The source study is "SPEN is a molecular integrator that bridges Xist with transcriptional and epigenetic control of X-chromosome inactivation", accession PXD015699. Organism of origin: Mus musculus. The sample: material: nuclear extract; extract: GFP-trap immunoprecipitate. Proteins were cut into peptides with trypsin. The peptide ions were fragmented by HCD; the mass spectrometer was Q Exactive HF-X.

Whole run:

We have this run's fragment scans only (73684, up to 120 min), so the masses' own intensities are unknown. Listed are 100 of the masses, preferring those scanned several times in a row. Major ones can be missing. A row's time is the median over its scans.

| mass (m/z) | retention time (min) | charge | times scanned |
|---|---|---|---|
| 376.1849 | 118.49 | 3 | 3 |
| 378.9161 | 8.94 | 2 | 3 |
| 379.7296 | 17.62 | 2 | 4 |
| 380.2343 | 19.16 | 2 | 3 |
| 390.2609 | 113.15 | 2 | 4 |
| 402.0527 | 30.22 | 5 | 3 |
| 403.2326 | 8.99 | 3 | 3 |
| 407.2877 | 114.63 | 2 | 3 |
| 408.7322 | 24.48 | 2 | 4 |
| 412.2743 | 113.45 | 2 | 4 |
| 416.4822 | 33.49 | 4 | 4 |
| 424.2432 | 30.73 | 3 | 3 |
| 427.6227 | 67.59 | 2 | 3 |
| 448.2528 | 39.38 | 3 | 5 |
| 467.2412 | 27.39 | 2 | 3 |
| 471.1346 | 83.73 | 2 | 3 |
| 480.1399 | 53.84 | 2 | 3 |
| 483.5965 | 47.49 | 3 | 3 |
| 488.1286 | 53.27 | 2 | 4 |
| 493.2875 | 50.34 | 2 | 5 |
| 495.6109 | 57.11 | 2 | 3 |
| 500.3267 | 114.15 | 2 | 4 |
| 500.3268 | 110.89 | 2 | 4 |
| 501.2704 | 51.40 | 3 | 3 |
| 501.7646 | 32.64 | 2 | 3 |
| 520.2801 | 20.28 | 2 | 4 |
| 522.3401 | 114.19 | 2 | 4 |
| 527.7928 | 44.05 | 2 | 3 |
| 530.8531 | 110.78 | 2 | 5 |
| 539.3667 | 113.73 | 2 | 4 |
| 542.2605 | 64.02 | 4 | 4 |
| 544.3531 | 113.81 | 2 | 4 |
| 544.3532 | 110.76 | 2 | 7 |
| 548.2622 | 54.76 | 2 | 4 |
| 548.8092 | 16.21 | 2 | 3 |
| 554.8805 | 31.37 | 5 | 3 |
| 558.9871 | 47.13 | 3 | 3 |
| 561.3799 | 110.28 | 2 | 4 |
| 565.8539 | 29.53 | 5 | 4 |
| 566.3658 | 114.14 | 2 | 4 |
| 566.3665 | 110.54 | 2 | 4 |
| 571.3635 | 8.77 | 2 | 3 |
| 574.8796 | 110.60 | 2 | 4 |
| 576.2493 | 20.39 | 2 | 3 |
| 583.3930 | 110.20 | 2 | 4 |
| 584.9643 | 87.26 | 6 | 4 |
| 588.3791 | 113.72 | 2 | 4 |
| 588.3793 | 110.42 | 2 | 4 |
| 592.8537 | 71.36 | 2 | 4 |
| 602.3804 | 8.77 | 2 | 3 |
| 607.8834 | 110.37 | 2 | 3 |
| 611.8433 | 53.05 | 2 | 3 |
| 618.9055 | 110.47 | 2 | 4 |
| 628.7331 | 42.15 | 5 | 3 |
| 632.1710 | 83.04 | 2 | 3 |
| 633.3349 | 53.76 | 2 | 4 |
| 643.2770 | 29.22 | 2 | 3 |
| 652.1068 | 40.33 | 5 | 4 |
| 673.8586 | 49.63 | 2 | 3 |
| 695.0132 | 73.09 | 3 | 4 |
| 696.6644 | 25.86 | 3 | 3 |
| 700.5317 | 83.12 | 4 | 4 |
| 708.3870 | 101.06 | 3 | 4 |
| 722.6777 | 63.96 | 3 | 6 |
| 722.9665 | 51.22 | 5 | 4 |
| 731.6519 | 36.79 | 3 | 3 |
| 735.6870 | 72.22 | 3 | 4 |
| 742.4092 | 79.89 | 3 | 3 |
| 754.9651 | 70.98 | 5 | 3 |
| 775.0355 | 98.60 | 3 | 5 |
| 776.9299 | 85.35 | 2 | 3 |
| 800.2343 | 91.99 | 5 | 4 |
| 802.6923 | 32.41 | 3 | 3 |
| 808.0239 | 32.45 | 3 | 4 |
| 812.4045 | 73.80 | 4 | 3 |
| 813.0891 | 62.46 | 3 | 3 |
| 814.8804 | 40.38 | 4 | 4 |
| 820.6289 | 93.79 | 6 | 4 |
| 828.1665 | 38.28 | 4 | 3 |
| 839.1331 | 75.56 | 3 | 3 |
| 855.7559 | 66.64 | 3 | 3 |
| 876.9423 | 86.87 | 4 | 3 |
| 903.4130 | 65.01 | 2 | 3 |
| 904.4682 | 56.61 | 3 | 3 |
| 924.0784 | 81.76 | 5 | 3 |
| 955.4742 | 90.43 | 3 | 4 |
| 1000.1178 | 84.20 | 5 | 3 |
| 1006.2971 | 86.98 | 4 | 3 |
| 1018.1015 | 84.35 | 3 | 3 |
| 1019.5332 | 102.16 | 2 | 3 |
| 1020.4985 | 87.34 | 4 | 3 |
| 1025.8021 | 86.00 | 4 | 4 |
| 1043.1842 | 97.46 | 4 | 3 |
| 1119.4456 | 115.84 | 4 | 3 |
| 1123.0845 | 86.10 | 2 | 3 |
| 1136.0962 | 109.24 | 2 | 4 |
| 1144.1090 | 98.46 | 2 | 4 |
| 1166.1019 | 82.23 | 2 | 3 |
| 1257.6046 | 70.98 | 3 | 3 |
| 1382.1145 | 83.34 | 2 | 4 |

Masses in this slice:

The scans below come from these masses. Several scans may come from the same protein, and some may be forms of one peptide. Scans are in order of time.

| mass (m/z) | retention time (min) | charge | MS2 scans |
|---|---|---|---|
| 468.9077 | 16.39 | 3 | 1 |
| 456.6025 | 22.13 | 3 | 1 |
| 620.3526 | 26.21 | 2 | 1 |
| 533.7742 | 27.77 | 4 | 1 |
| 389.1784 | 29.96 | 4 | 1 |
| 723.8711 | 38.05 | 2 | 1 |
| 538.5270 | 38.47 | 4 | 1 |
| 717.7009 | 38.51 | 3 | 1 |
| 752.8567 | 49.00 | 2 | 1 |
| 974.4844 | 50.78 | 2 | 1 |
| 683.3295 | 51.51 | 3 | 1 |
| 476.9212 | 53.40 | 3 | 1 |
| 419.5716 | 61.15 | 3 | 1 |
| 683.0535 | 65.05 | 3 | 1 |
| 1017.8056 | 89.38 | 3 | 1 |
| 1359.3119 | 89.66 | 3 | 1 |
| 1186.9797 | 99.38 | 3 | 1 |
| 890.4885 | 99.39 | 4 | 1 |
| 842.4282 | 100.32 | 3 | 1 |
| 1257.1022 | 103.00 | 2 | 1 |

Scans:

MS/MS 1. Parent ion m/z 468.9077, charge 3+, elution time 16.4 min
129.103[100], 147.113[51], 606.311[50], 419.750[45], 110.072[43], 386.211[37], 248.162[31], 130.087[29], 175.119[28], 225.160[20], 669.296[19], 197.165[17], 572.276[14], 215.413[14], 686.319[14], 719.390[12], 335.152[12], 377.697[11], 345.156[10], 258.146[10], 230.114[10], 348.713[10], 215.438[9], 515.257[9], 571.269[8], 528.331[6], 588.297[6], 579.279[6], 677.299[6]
Fragment ions:
m/z 129.103: y1-H2O
m/z 147.113: y1
m/z 606.311: y5
m/z 248.162: y2
m/z 130.087: y1-NH3
m/z 669.296: b6-NH3
m/z 572.276: b5
m/z 686.319: b6
m/z 719.390: y6
m/z 335.152: b6-NH3 2+
m/z 515.257: b4
m/z 588.297: y5-H2O
m/z 579.279: b10 2+
Peptide matches:
#1 RDKDGNITQETK | near certain
Source protein: Nipped-B-like protein (Nipbl, Q6KCD5)

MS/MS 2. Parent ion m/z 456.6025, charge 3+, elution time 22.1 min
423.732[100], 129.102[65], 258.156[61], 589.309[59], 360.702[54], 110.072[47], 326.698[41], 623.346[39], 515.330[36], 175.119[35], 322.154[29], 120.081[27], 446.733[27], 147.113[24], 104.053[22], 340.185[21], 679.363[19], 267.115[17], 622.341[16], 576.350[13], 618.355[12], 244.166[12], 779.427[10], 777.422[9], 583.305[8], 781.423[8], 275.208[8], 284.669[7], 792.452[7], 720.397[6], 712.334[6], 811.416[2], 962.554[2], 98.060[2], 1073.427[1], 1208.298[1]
Fragment ions:
m/z 129.102: y1-H2O
m/z 110.072: imm(H)
m/z 147.113: y1
m/z 104.053: imm(M)
m/z 340.185: b6 2+
m/z 679.363: b6
m/z 576.350: y5
m/z 275.208: y2
m/z 792.452: b7
m/z 962.554: b9
Peptide matches:
#1 HRVTGQIVAMKK | very likely
Source protein: Cyclin-dependent kinase 1 (Cdk1, P11440)

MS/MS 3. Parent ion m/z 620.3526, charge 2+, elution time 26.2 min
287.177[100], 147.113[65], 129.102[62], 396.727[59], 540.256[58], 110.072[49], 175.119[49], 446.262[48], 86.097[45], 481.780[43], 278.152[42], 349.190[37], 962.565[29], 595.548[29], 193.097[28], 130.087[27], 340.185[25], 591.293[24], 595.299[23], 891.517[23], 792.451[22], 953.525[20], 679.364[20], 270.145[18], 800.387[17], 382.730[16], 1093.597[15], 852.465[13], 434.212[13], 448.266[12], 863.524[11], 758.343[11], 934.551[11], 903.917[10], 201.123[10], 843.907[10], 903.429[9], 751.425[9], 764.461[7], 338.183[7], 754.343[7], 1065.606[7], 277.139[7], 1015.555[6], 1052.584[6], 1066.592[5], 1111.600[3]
Compared with scan 2, this peptide measures about 128.10 Da lighter. Shared peaks include that scan's b6, b6 2+, b7 and y1.
Fragment ions:
m/z 147.113: y1
m/z 129.102: y1-H2O
m/z 396.727: b7 2+
m/z 110.072: imm(H)
m/z 446.262: b8 2+
m/z 86.097: imm(L/I)
m/z 481.780: b9 2+
m/z 278.152: y2
m/z 349.190: y3
m/z 130.087: y1-NH3
m/z 340.185: b6 2+
m/z 891.517: b8
m/z 792.451: b7
m/z 679.364: b6
m/z 1093.597: b10
m/z 863.524: a8
m/z 201.123: internal VT
m/z 1065.606: a10
m/z 277.139: b2-NH3
Peptide matches:
#1 HRVTGQIVAMK | near certain
Source protein: Cyclin-dependent kinase 1 (Cdk1, P11440)

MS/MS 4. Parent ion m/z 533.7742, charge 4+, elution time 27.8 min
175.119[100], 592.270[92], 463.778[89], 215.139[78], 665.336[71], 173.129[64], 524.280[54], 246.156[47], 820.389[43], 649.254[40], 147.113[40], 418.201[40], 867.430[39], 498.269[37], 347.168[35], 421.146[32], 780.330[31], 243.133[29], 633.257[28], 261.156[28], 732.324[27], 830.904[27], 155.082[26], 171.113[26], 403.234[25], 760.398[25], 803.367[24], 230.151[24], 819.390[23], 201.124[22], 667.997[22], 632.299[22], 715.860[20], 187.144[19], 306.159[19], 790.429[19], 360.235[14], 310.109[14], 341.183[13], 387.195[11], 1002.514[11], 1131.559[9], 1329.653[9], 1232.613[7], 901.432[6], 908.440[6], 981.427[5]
Fragment ions:
m/z 215.139: a2
m/z 665.336: y11 2+
m/z 147.113: y1
m/z 243.133: b2
m/z 261.156: y2
m/z 830.904: y14 2+
m/z 760.398: y6
m/z 632.299: y5
m/z 715.860: y12 2+
m/z 1002.514: y8
m/z 1131.559: y9
m/z 1329.653: y11
m/z 1232.613: y10
Peptide matches:
#1 LETKTETPTEELKQNENK | near certain
Source protein: Nipped-B-like protein (Nipbl, Q6KCD5)

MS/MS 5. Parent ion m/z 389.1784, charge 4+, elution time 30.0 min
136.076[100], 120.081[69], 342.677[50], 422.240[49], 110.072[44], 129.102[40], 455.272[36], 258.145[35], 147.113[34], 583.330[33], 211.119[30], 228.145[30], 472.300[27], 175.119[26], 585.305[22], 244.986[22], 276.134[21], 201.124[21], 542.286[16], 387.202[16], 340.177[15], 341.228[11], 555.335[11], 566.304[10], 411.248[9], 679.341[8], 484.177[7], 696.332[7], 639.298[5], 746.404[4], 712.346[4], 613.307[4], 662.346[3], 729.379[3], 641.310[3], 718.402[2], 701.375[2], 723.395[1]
Fragment ions:
m/z 136.076: imm(Y)
m/z 110.072: imm(H)
m/z 175.119: y1
m/z 542.286: y4
m/z 340.177: y5 2+
m/z 411.248: y3
m/z 679.341: y5
m/z 484.177: b5
Peptide matches:
#1 HGSSDDYLHMVHR | very likely
Source protein: Nipped-B-like protein (Nipbl, Q6KCD5)

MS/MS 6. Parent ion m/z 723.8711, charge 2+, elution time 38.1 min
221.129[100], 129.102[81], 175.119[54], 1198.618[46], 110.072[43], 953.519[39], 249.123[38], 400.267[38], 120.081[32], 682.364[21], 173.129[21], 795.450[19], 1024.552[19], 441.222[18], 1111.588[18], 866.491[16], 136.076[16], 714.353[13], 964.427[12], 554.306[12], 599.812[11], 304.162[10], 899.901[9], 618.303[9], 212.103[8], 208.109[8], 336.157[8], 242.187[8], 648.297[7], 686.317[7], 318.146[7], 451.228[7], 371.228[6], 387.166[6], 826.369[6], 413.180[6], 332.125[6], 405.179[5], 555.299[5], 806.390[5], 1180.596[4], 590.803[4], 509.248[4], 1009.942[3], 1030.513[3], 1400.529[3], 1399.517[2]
Fragment ions:
m/z 221.129: a2
m/z 175.119: y1
m/z 1198.618: y11
m/z 110.072: imm(H)
m/z 953.519: y8
m/z 249.123: b2
m/z 120.081: imm(F)
m/z 682.364: y5
m/z 795.450: y6
m/z 1024.552: y9
m/z 441.222: y3
m/z 1111.588: y10
m/z 866.491: y7
m/z 554.306: y4
m/z 599.812: y11 2+
m/z 304.162: y2
m/z 336.157: b3
m/z 318.146: b3-H2O
m/z 405.179: b4-H2O
m/z 590.803: y11-H2O 2+
Peptide matches:
#1 TFSSASALQIHER | near certain
Source protein: Sal-like protein 3 (Sall3, Q62255)

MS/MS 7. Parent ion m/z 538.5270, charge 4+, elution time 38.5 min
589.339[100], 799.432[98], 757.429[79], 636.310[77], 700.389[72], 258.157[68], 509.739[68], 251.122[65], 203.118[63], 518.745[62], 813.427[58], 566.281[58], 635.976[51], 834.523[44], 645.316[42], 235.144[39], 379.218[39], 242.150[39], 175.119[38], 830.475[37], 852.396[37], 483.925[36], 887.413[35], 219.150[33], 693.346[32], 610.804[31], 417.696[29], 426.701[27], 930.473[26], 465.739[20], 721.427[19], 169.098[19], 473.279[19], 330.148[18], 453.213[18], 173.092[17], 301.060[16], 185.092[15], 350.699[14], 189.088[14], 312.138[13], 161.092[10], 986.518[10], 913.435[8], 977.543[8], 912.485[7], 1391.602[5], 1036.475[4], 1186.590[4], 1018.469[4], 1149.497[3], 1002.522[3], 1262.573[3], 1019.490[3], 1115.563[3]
Fragment ions:
m/z 589.339: y5
m/z 757.429: y7
m/z 258.157: a2
m/z 509.739: b10-H2O 2+
m/z 251.122: b7 3+
m/z 518.745: b10 2+
m/z 566.281: b11-H2O 2+
m/z 645.316: b13-H2O 2+
m/z 379.218: y7 2+
m/z 852.396: b8
m/z 610.804: b12 2+
m/z 417.696: b8-H2O 2+
m/z 426.701: b8 2+
m/z 169.098: internal PA
m/z 330.148: internal PTM
m/z 185.092: internal PS
m/z 189.088: internal ST
m/z 312.138: internal PTM-H2O
m/z 161.092: internal ST-CO
m/z 1036.475: b10
m/z 1018.469: b10-H2O
m/z 1002.522: y10
Peptide matches:
#1 ERGPSHSTPSLASSPAPTMIK | very likely
Source protein: a variant or close relative of Sal-like protein 3 (Sall3, Q62255)

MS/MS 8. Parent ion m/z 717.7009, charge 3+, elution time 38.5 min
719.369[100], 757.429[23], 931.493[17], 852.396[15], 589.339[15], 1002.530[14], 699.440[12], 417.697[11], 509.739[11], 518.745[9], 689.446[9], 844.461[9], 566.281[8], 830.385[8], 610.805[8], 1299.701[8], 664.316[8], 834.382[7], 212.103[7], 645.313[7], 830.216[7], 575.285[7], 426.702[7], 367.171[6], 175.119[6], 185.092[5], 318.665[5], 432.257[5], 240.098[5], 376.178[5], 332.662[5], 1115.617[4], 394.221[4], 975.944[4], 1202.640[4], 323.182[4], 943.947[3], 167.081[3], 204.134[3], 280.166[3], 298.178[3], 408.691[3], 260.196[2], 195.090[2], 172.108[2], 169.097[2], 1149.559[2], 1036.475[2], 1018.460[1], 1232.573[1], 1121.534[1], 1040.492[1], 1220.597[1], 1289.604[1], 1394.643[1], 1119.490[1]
Same neutral mass as scan 7, at another charge and at about the same time. Shared peaks include scan 7's b8, b8 2+, b10, b10 2+, b12 2+, y5, y7 and y10.
Fragment ions:
m/z 757.429: y7
m/z 931.493: y9
m/z 852.396: b8
m/z 589.339: y5
m/z 1002.530: y10
m/z 417.697: b8-H2O 2+
m/z 509.739: b10-H2O 2+
m/z 518.745: b10 2+
m/z 844.461: y8
m/z 566.281: b11-H2O 2+
m/z 610.805: b12 2+
m/z 1299.701: y13
m/z 664.316: b6
m/z 834.382: b8-H2O
m/z 212.103: b4-NH3 2+
m/z 645.313: b13-H2O 2+
m/z 575.285: b11 2+
m/z 426.702: b8 2+
m/z 367.171: b7-H2O 2+
m/z 185.092: internal PS
m/z 376.178: b7 2+
m/z 332.662: b6 2+
m/z 1115.617: y11
m/z 1202.640: y12
m/z 167.081: internal PS-H2O
m/z 280.166: internal PSL-H2O
m/z 298.178: internal PSL
m/z 260.196: y2
m/z 169.097: internal PA
m/z 1149.559: b11
m/z 1036.475: b10
m/z 1220.597: b12
Peptide matches:
#1 ERGPSHSTPSLASSPAPTMIK | near certain
Source protein: a variant or close relative of Sal-like protein 3 (Sall3, Q62255)

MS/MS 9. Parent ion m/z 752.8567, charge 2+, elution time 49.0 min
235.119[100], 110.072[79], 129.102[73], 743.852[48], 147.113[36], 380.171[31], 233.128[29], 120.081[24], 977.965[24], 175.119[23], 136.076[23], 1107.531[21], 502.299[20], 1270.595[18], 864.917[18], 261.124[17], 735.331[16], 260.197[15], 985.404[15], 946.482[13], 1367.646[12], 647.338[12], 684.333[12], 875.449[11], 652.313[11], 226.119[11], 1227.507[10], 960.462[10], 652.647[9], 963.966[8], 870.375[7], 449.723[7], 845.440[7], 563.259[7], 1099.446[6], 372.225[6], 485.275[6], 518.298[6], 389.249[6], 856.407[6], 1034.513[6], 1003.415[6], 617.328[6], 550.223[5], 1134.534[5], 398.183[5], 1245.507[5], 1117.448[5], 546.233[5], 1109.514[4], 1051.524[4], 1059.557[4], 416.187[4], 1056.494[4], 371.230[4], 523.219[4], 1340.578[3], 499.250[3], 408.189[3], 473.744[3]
Fragment ions:
m/z 235.119: b2
m/z 110.072: imm(H)
m/z 129.102: y1-H2O
m/z 743.852: precursor-H2O 2+
m/z 147.113: y1
m/z 380.171: b3-H2O
m/z 233.128: internal PY-CO
m/z 120.081: imm(F)
m/z 136.076: imm(Y)
m/z 1107.531: y9
m/z 502.299: y4
m/z 1270.595: y10
m/z 261.124: internal PY
m/z 260.197: y2
m/z 985.404: b8-H2O
m/z 1367.646: y11
m/z 684.333: y11 2+
m/z 1227.507: b10-H2O
m/z 960.462: y8
m/z 870.375: b7-H2O
m/z 845.440: y7
m/z 1099.446: b9-H2O
m/z 485.275: y4-NH3
m/z 1003.415: b8
m/z 617.328: y5
m/z 550.223: b9-H2O 2+
m/z 398.183: b3
m/z 1245.507: b10
m/z 1117.448: b9
m/z 371.230: y3-NH3
m/z 523.219: internal PYFD
m/z 1340.578: b11-H2O
m/z 408.189: internal PYF
Peptide matches:
#1 HPYFDDLDNQIK | near certain
Source protein: Cyclin-dependent kinase 1 (Cdk1, P11440)

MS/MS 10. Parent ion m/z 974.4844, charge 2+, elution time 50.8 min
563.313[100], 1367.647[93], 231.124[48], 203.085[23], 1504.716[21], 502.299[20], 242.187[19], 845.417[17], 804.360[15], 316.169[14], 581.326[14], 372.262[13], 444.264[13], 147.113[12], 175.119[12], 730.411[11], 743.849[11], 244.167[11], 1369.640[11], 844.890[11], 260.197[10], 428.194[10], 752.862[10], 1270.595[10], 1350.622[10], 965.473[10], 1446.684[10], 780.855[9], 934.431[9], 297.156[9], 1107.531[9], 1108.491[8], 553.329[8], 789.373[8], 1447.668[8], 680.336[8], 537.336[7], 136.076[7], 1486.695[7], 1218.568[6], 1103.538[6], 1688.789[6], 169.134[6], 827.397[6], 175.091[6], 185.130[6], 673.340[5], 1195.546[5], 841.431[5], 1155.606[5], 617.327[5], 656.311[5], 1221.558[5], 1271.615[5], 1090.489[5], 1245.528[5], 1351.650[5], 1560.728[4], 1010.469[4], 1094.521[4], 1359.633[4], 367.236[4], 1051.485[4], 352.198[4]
Relative to scan 9, this peptide measures about 443.26 Da heavier. Shared peaks include that scan's y1, y2, y4, y5, y9, y10 and y11. Moved by the same mass: that scan's b3 to 841.431 (b7 here), b8 to 1446.684 (b12 here), b9 to 1560.728 (b13 here), b10 to 1688.789 (b14 here).
Fragment ions:
m/z 563.313: b5-H2O
m/z 1367.647: y11
m/z 203.085: b2
m/z 1504.716: y12
m/z 502.299: y4
m/z 242.187: y2-H2O
m/z 316.169: b3
m/z 581.326: b5
m/z 444.264: b4
m/z 147.113: y1
m/z 730.411: y6
m/z 743.849: y12-H2O 2+
m/z 844.890: b14 2+
m/z 260.197: y2
m/z 752.862: y12 2+
m/z 1270.595: y10
m/z 1350.622: y11-NH3
m/z 965.473: precursor-H2O 2+
m/z 1446.684: b12
m/z 780.855: b13 2+
m/z 1107.531: y9
m/z 553.329: a5
m/z 136.076: imm(Y)
m/z 1486.695: y12-H2O
m/z 1218.568: b10
m/z 1103.538: b9
m/z 1688.789: b14
m/z 175.091: a2
m/z 185.130: internal AL
m/z 841.431: b7
m/z 617.327: y5
m/z 1560.728: b13
Peptide matches:
#1 MALKHPYFDDLDNQIK | near certain
Source protein: Cyclin-dependent kinase 1 (Cdk1, P11440)

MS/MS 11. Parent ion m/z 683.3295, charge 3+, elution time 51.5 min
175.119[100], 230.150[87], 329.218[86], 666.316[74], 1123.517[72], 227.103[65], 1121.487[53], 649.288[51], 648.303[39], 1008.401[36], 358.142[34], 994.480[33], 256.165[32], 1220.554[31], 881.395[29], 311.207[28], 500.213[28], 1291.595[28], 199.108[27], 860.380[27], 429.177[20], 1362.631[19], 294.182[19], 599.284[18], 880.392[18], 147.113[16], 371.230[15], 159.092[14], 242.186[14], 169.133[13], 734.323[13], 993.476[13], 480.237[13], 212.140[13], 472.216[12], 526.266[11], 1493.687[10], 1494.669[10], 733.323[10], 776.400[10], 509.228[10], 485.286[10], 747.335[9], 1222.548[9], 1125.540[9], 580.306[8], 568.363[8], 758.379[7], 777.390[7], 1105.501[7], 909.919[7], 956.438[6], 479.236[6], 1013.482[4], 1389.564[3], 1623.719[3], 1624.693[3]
Fragment ions: -
Peptide matches: no confident match

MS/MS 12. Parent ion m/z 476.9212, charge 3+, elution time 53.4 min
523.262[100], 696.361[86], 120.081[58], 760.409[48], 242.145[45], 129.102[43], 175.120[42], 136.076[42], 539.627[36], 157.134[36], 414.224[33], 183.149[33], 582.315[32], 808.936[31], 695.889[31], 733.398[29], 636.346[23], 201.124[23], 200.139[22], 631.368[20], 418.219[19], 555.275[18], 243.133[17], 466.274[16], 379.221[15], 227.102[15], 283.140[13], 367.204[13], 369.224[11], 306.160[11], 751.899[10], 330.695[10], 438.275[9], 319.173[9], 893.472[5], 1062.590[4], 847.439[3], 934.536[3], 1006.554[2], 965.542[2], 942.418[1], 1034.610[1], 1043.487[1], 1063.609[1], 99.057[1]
Fragment ions:
m/z 523.262: y5
m/z 696.361: b6
m/z 120.081: imm(F)
m/z 175.120: y1
m/z 414.224: b3
m/z 582.315: b5
m/z 733.398: y7
m/z 636.346: y6
m/z 283.140: internal PAN
m/z 367.204: y7 2+
m/z 319.173: y3
m/z 847.439: y8
Peptide matches:
#1 RAWPANPLGFGSR | near certain
Source protein: Zinc finger and SCAN domain-containing protein 10 (Zscan10, Q3URR7)
Likely co-fragmented peptide: IATPEEVRLPLQHGWR, charge 4, m/z 476.26; its peaks: y3 418.219, y4 555.275, y7 893.472, y8 1006.554

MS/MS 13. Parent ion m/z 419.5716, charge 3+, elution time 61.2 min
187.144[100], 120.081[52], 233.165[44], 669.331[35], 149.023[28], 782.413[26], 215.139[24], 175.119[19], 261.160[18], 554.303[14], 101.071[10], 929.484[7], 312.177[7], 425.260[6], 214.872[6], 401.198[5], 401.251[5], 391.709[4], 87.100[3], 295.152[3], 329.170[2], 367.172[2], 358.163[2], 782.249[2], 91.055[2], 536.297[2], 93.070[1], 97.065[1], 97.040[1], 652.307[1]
Fragment ions:
m/z 187.144: a2
m/z 120.081: imm(F)
m/z 233.165: internal LF-CO
m/z 669.331: y5
m/z 782.413: y6
m/z 215.139: b2
m/z 175.119: y1
m/z 261.160: internal LF
m/z 554.303: y4
m/z 929.484: y7
m/z 312.177: y2
m/z 425.260: y3
m/z 391.709: y6 2+
m/z 295.152: y2-NH3
m/z 358.163: internal IDE
m/z 536.297: y4-H2O
m/z 652.307: y5-NH3
Peptide matches:
#1 TILFIDEIHR | near certain
Source protein: ATPase WRNIP1 (Wrnip1, Q91XU0)

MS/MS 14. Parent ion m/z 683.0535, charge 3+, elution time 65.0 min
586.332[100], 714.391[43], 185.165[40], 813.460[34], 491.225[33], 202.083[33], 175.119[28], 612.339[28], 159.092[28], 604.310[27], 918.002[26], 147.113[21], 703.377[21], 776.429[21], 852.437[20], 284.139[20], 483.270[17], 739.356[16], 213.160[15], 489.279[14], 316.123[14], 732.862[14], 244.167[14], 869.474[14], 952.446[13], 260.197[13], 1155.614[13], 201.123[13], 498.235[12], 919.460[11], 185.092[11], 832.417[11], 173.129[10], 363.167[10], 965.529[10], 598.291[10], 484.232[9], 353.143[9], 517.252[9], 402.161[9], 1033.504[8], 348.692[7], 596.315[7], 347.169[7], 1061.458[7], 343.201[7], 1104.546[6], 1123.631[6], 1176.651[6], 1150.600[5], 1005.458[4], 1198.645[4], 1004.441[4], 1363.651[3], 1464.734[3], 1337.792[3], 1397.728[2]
Fragment ions:
m/z 185.165: a2
m/z 612.339: y15 3+
m/z 159.092: imm(W)
m/z 918.002: y15 2+
m/z 147.113: y1
m/z 776.429: y13 2+
m/z 213.160: b2
m/z 869.474: y14 2+
m/z 1123.631: y9
m/z 1337.792: y11
Peptide matches:
#1 LVPWVDTIKESDIIYKK | very likely
Source protein: Nipped-B-like protein (Nipbl, Q6KCD5)

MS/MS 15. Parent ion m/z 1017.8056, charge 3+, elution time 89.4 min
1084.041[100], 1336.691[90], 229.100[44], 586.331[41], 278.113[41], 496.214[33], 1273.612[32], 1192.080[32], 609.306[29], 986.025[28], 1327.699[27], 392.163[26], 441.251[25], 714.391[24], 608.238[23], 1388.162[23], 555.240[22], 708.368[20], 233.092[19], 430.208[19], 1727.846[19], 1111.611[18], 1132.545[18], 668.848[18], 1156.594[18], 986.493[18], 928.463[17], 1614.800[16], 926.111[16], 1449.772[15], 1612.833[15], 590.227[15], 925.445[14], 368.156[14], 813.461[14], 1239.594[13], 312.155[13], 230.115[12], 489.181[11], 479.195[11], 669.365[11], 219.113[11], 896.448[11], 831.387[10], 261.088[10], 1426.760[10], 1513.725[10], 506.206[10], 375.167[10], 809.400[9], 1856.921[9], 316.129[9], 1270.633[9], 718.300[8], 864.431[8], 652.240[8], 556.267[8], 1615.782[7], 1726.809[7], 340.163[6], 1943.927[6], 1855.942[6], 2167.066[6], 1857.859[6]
Fragment ions:
m/z 1084.041: y18 2+
m/z 1336.691: y11
m/z 278.113: b2
m/z 1273.612: y21 2+
m/z 1192.080: y20 2+
m/z 392.163: internal PMY
m/z 441.251: y3
m/z 608.238: internal PMYSE
m/z 555.240: internal PVDQD
m/z 1727.846: y14
m/z 668.848: y11 2+
m/z 928.463: y15 2+
m/z 1449.772: y12
m/z 1612.833: y13
m/z 312.155: internal PVD
m/z 489.181: b4-NH3
m/z 479.195: internal PMYS
m/z 261.088: b2-NH3
m/z 506.206: b4
m/z 375.167: b3
m/z 718.300: internal PVDQDY
m/z 864.431: y14 2+
m/z 652.240: b5-NH3
m/z 556.267: y4
m/z 1855.942: y15
m/z 2167.066: y18
Peptide matches:
#1 YNPMYSEPVDQDYLPEELRGVDFFK | near certain
Source protein: ATPase WRNIP1 (Wrnip1, Q91XU0)

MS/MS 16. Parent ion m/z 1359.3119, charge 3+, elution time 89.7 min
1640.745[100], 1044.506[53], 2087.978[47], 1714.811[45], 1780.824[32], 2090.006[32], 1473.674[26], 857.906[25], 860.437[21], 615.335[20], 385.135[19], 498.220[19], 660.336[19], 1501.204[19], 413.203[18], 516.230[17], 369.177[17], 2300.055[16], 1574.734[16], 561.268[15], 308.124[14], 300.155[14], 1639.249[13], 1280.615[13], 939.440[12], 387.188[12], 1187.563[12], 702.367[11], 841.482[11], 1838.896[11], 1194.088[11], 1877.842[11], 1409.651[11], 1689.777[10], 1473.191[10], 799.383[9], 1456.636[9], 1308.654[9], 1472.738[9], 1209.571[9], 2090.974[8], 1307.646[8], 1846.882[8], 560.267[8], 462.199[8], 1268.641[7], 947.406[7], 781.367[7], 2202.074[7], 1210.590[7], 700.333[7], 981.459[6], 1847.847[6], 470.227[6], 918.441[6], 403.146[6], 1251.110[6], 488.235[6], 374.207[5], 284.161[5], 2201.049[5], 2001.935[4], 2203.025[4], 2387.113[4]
Fragment ions:
m/z 1044.506: y18 2+
m/z 2087.978: y18
m/z 1714.811: y15
m/z 1780.824: y32 2+
m/z 857.906: y15 2+
m/z 860.437: y8
m/z 615.335: y5
m/z 498.220: b5-H2O
m/z 1501.204: y27 2+
m/z 413.203: internal EPSV
m/z 516.230: b5
m/z 369.177: b4-H2O
m/z 1574.734: y28 2+
m/z 300.155: b3
m/z 1639.249: y29 2+
m/z 1280.615: y11
m/z 939.440: y16 2+
m/z 387.188: b4
m/z 702.367: y6
m/z 1194.088: y21 2+
m/z 1877.842: y16
m/z 1409.651: y12
m/z 1689.777: b16
m/z 799.383: b8
m/z 1209.571: y10
m/z 1307.646: y23 2+
m/z 781.367: b8-H2O
m/z 488.235: a5
m/z 374.207: internal PLY
m/z 284.161: internal PSV
m/z 2387.113: y21
Peptide matches:
#1 ADLSEPSVEFGTNDNLGEIPLYPAHEAYWGTSPEELK | near certain
Source protein: NEDD4-binding protein 2-like 2 (N4bp2, F8VQG7)

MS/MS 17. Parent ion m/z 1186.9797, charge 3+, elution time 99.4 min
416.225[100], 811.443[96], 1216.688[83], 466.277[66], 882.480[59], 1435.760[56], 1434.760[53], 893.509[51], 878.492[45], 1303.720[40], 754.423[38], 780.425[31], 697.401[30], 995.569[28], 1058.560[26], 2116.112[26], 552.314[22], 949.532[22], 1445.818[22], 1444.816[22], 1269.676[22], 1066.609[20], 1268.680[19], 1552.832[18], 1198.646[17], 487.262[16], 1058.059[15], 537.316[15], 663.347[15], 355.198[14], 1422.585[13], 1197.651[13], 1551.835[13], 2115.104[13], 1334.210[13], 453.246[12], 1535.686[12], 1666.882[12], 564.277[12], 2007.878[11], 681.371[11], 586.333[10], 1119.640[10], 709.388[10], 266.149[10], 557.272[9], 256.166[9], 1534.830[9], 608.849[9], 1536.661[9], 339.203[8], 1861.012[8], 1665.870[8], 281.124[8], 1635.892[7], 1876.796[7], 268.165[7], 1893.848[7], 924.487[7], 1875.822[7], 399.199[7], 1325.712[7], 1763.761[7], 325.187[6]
Fragment ions:
m/z 1216.688: y12
m/z 466.277: y4
m/z 1435.760: y14 isotope
m/z 1434.760: y14
m/z 893.509: b10
m/z 878.492: y8
m/z 1303.720: y13
m/z 780.425: b9
m/z 1058.560: y21 2+ isotope
m/z 2116.112: y21 isotope
m/z 552.314: internal PAGVQV
m/z 949.532: y9
m/z 1445.818: b16 isotope
m/z 1444.816: b16
m/z 1058.059: y21 2+
m/z 537.316: y5
m/z 355.198: internal VPTG
m/z 2115.104: y21
m/z 453.246: internal PAGVQ
m/z 1119.640: y11
m/z 709.388: b8
m/z 266.149: internal APP
m/z 557.272: internal PQTVM
m/z 256.166: b3
m/z 608.849: y12 2+
m/z 339.203: internal GPAL
m/z 268.165: internal PGL
m/z 325.187: internal QVP
Peptide matches:
#1 AIALGEGPALPAGVQVPTGPQTVMSPGLAPMLAPPPR | very likely
Source protein: Sal-like protein 3 (Sall3, Q62255)
Likely co-fragmented peptide: LASMLDSDTEGEGDIGSTINPSVAMAIAGGPLAPGSR, charge 3, m/z 1186.58; its peaks: y4 416.225, y5 487.262, y7 697.401, y8 754.423, y9 811.443, y10 882.480, y11 995.569, y14 1268.680, y17 1551.835, y18 1665.870

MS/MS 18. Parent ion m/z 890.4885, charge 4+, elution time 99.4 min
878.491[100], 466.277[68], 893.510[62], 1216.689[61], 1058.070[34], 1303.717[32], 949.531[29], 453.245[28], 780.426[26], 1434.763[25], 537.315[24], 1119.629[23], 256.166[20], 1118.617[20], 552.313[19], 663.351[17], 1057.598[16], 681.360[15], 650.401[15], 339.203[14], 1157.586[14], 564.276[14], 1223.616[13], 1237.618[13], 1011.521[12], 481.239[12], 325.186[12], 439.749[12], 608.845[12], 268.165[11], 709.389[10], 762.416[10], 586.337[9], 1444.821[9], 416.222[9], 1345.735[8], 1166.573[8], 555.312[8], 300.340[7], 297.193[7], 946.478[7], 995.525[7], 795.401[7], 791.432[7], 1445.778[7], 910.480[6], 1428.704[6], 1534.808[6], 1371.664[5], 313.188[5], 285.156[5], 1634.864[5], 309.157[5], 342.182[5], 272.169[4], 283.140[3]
Same neutral mass as scan 17, at another charge and at about the same time. Recurring here: scan 17's y8, y9, y11, y12, y12 2+, y13, y14 and y21 2+.
Fragment ions:
m/z 878.491: y8
m/z 466.277: y4
m/z 893.510: b10
m/z 1216.689: y12
m/z 1058.070: y21 2+
m/z 1303.717: y13
m/z 949.531: y9
m/z 453.245: internal PAGVQ
m/z 780.426: b9
m/z 1434.763: y14
m/z 537.315: y5
m/z 1119.629: y11
m/z 256.166: b3
m/z 1118.617: b13
m/z 552.313: internal PAGVQV
m/z 650.401: y6
m/z 339.203: internal GPAL
m/z 481.239: internal PTGPQ
m/z 325.186: internal QVP
m/z 439.749: y8 2+
m/z 608.845: y12 2+
m/z 268.165: internal PGL
m/z 709.389: b8
m/z 762.416: b9-H2O
m/z 1444.821: b16
m/z 1345.735: b15
m/z 555.312: b6
m/z 285.156: internal GVQ
m/z 1634.864: y16
m/z 342.182: internal PML
m/z 272.169: y2
m/z 283.140: internal GPQ
Peptide matches:
#1 AIALGEGPALPAGVQVPTGPQTVMSPGLAPMLAPPPR | near certain
Source protein: Sal-like protein 3 (Sall3, Q62255)

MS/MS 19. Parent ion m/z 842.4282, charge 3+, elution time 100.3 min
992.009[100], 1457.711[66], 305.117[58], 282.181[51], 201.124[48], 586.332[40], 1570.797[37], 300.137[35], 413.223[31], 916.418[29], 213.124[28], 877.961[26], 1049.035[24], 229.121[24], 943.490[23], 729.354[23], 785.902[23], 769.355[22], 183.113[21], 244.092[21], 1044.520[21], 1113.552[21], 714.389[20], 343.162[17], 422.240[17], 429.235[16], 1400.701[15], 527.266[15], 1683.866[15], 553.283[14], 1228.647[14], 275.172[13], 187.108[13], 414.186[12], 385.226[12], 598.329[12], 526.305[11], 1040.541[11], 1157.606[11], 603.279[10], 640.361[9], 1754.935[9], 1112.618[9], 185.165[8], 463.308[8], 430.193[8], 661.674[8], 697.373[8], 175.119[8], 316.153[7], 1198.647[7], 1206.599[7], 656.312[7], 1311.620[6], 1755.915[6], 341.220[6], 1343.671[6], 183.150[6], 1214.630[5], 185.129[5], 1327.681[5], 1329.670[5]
Fragment ions:
m/z 992.009: y18 2+
m/z 1457.711: y13
m/z 282.181: b3-H2O
m/z 201.124: b2
m/z 1570.797: y14
m/z 300.137: internal PMA
m/z 413.223: internal PMAL
m/z 916.418: y7
m/z 877.961: y16 2+
m/z 1049.035: y19 2+
m/z 943.490: y17 2+
m/z 729.354: y13 2+
m/z 785.902: y14 2+
m/z 769.355: y6
m/z 183.113: b2-H2O
m/z 244.092: internal EN
m/z 1044.520: y8
m/z 1113.552: y20 2+
m/z 343.162: internal VEN
m/z 422.240: y3
m/z 429.235: b4
m/z 1400.701: y12
m/z 1683.866: y15
m/z 553.283: y4
m/z 1228.647: y10
m/z 275.172: y2
m/z 187.108: internal SV
m/z 526.305: internal PMALL
m/z 1157.606: y9
m/z 430.193: internal SVEN
m/z 316.153: internal SVE
m/z 1206.599: y22 2+
m/z 341.220: internal LLGG
m/z 1343.671: y11
m/z 185.129: internal AL
Peptide matches:
#1 LSVENPMALLGGDALKFSEMFQK | near certain
Source protein: Sal-like protein 3 (Sall3, Q62255)

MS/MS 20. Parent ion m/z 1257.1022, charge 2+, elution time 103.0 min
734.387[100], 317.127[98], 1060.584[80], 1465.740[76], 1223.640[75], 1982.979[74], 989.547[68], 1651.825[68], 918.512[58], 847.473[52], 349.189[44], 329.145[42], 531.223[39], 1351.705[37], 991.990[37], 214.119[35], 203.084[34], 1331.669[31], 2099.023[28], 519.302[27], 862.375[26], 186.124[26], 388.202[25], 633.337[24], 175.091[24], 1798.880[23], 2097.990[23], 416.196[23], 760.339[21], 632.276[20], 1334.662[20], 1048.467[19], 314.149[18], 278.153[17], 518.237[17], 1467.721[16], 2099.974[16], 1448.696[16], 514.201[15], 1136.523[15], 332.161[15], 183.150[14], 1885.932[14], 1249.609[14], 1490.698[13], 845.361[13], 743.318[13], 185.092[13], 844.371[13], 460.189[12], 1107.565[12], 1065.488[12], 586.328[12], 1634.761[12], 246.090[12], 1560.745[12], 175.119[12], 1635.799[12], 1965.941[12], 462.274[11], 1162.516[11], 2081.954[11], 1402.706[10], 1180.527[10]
Fragment ions:
m/z 734.387: y7
m/z 317.127: b3
m/z 1060.584: y11
m/z 1465.740: y14
m/z 1223.640: y12
m/z 1982.979: y18
m/z 989.547: y10
m/z 1651.825: y15
m/z 918.512: y9
m/z 847.473: y8
m/z 349.189: y3
m/z 329.145: internal NVD
m/z 531.223: b5
m/z 1351.705: y13
m/z 991.990: y18 2+
m/z 214.119: internal NV
m/z 203.084: b2
m/z 519.302: y5
m/z 862.375: b8
m/z 186.124: internal NV-CO
m/z 388.202: a4
m/z 633.337: y6
m/z 175.091: a2
m/z 1798.880: y16
m/z 2097.990: y19
m/z 416.196: b4
m/z 760.339: internal PSFWNQ
m/z 1334.662: y13-NH3
m/z 1048.467: b9
m/z 278.153: y2
m/z 518.237: internal PSFW
m/z 1448.696: y14-NH3
m/z 514.201: b5-NH3
m/z 332.161: y3-NH3
m/z 1885.932: y17
m/z 845.361: b8-NH3
m/z 185.092: internal PS
m/z 844.371: b8-H2O
m/z 460.189: internal MNVD
m/z 246.090: internal MN
m/z 1965.941: y18-NH3
m/z 462.274: y4
m/z 1162.516: b10
Peptide matches:
#1 AMNVDPSFWNQYAAAITNGLAMK | near certain
Source protein: Sal-like protein 3 (Sall3, Q62255)

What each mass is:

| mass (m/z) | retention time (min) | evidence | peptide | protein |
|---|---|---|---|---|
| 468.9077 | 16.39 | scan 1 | RDKDGNITQETK | Nipbl |
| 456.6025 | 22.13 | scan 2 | HRVTGQIVAMKK | Cdk1 |
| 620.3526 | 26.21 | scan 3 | HRVTGQIVAMK | Cdk1 |
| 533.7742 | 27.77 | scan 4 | LETKTETPTEELKQNENK | Nipbl |
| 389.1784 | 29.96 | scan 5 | HGSSDDYLHMVHR | Nipbl |
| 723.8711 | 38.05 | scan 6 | TFSSASALQIHER | Sall3 |
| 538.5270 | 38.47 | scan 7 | ERGPSHSTPSLASSPAPTMIK | a variant or close relative of Sall3 |
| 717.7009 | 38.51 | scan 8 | ERGPSHSTPSLASSPAPTMIK | a variant or close relative of Sall3 |
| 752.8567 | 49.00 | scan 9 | HPYFDDLDNQIK | Cdk1 |
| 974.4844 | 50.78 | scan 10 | MALKHPYFDDLDNQIK | Cdk1 |
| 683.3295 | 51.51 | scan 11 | unlabelled | - |
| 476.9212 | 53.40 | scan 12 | RAWPANPLGFGSR | Zscan10 |
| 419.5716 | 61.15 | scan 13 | TILFIDEIHR | Wrnip1 |
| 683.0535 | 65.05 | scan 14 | LVPWVDTIKESDIIYKK | Nipbl |
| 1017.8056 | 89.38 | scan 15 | YNPMYSEPVDQDYLPEELRGVDFFK | Wrnip1 |
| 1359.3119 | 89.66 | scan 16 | ADLSEPSVEFGTNDNLGEIPLYPAHEAYWGTSPEELK | N4bp2 |
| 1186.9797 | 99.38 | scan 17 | AIALGEGPALPAGVQVPTGPQTVMSPGLAPMLAPPPR | Sall3 |
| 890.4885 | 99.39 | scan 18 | AIALGEGPALPAGVQVPTGPQTVMSPGLAPMLAPPPR | Sall3 |
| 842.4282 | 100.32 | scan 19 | LSVENPMALLGGDALKFSEMFQK | Sall3 |
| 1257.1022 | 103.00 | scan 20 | AMNVDPSFWNQYAAAITNGLAMK | Sall3 |

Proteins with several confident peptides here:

- Scans 1, 4, 5 and 14: 4 peptides of Nipped-B-like protein (Nipbl, Q6KCD5). These scans cover residues 241-253, 640-657, 957-968 and 2753-2769 of its 2798 residues.
- Scans 2, 3, 9 and 10: 4 peptides of Cyclin-dependent kinase 1 (Cdk1, P11440). These scans cover residues 23-34 and 280-295 of its 297 residues.
- Scans 6, 7, 8, 17, 18, 19 and 20: 5 peptides of Sal-like protein 3 (Sall3, Q62255) or of its close relatives.
- Scans 13 and 15: 2 peptides of ATPase WRNIP1 (Wrnip1, Q91XU0). These scans cover residues 318-327 and 632-656 of its 660 residues.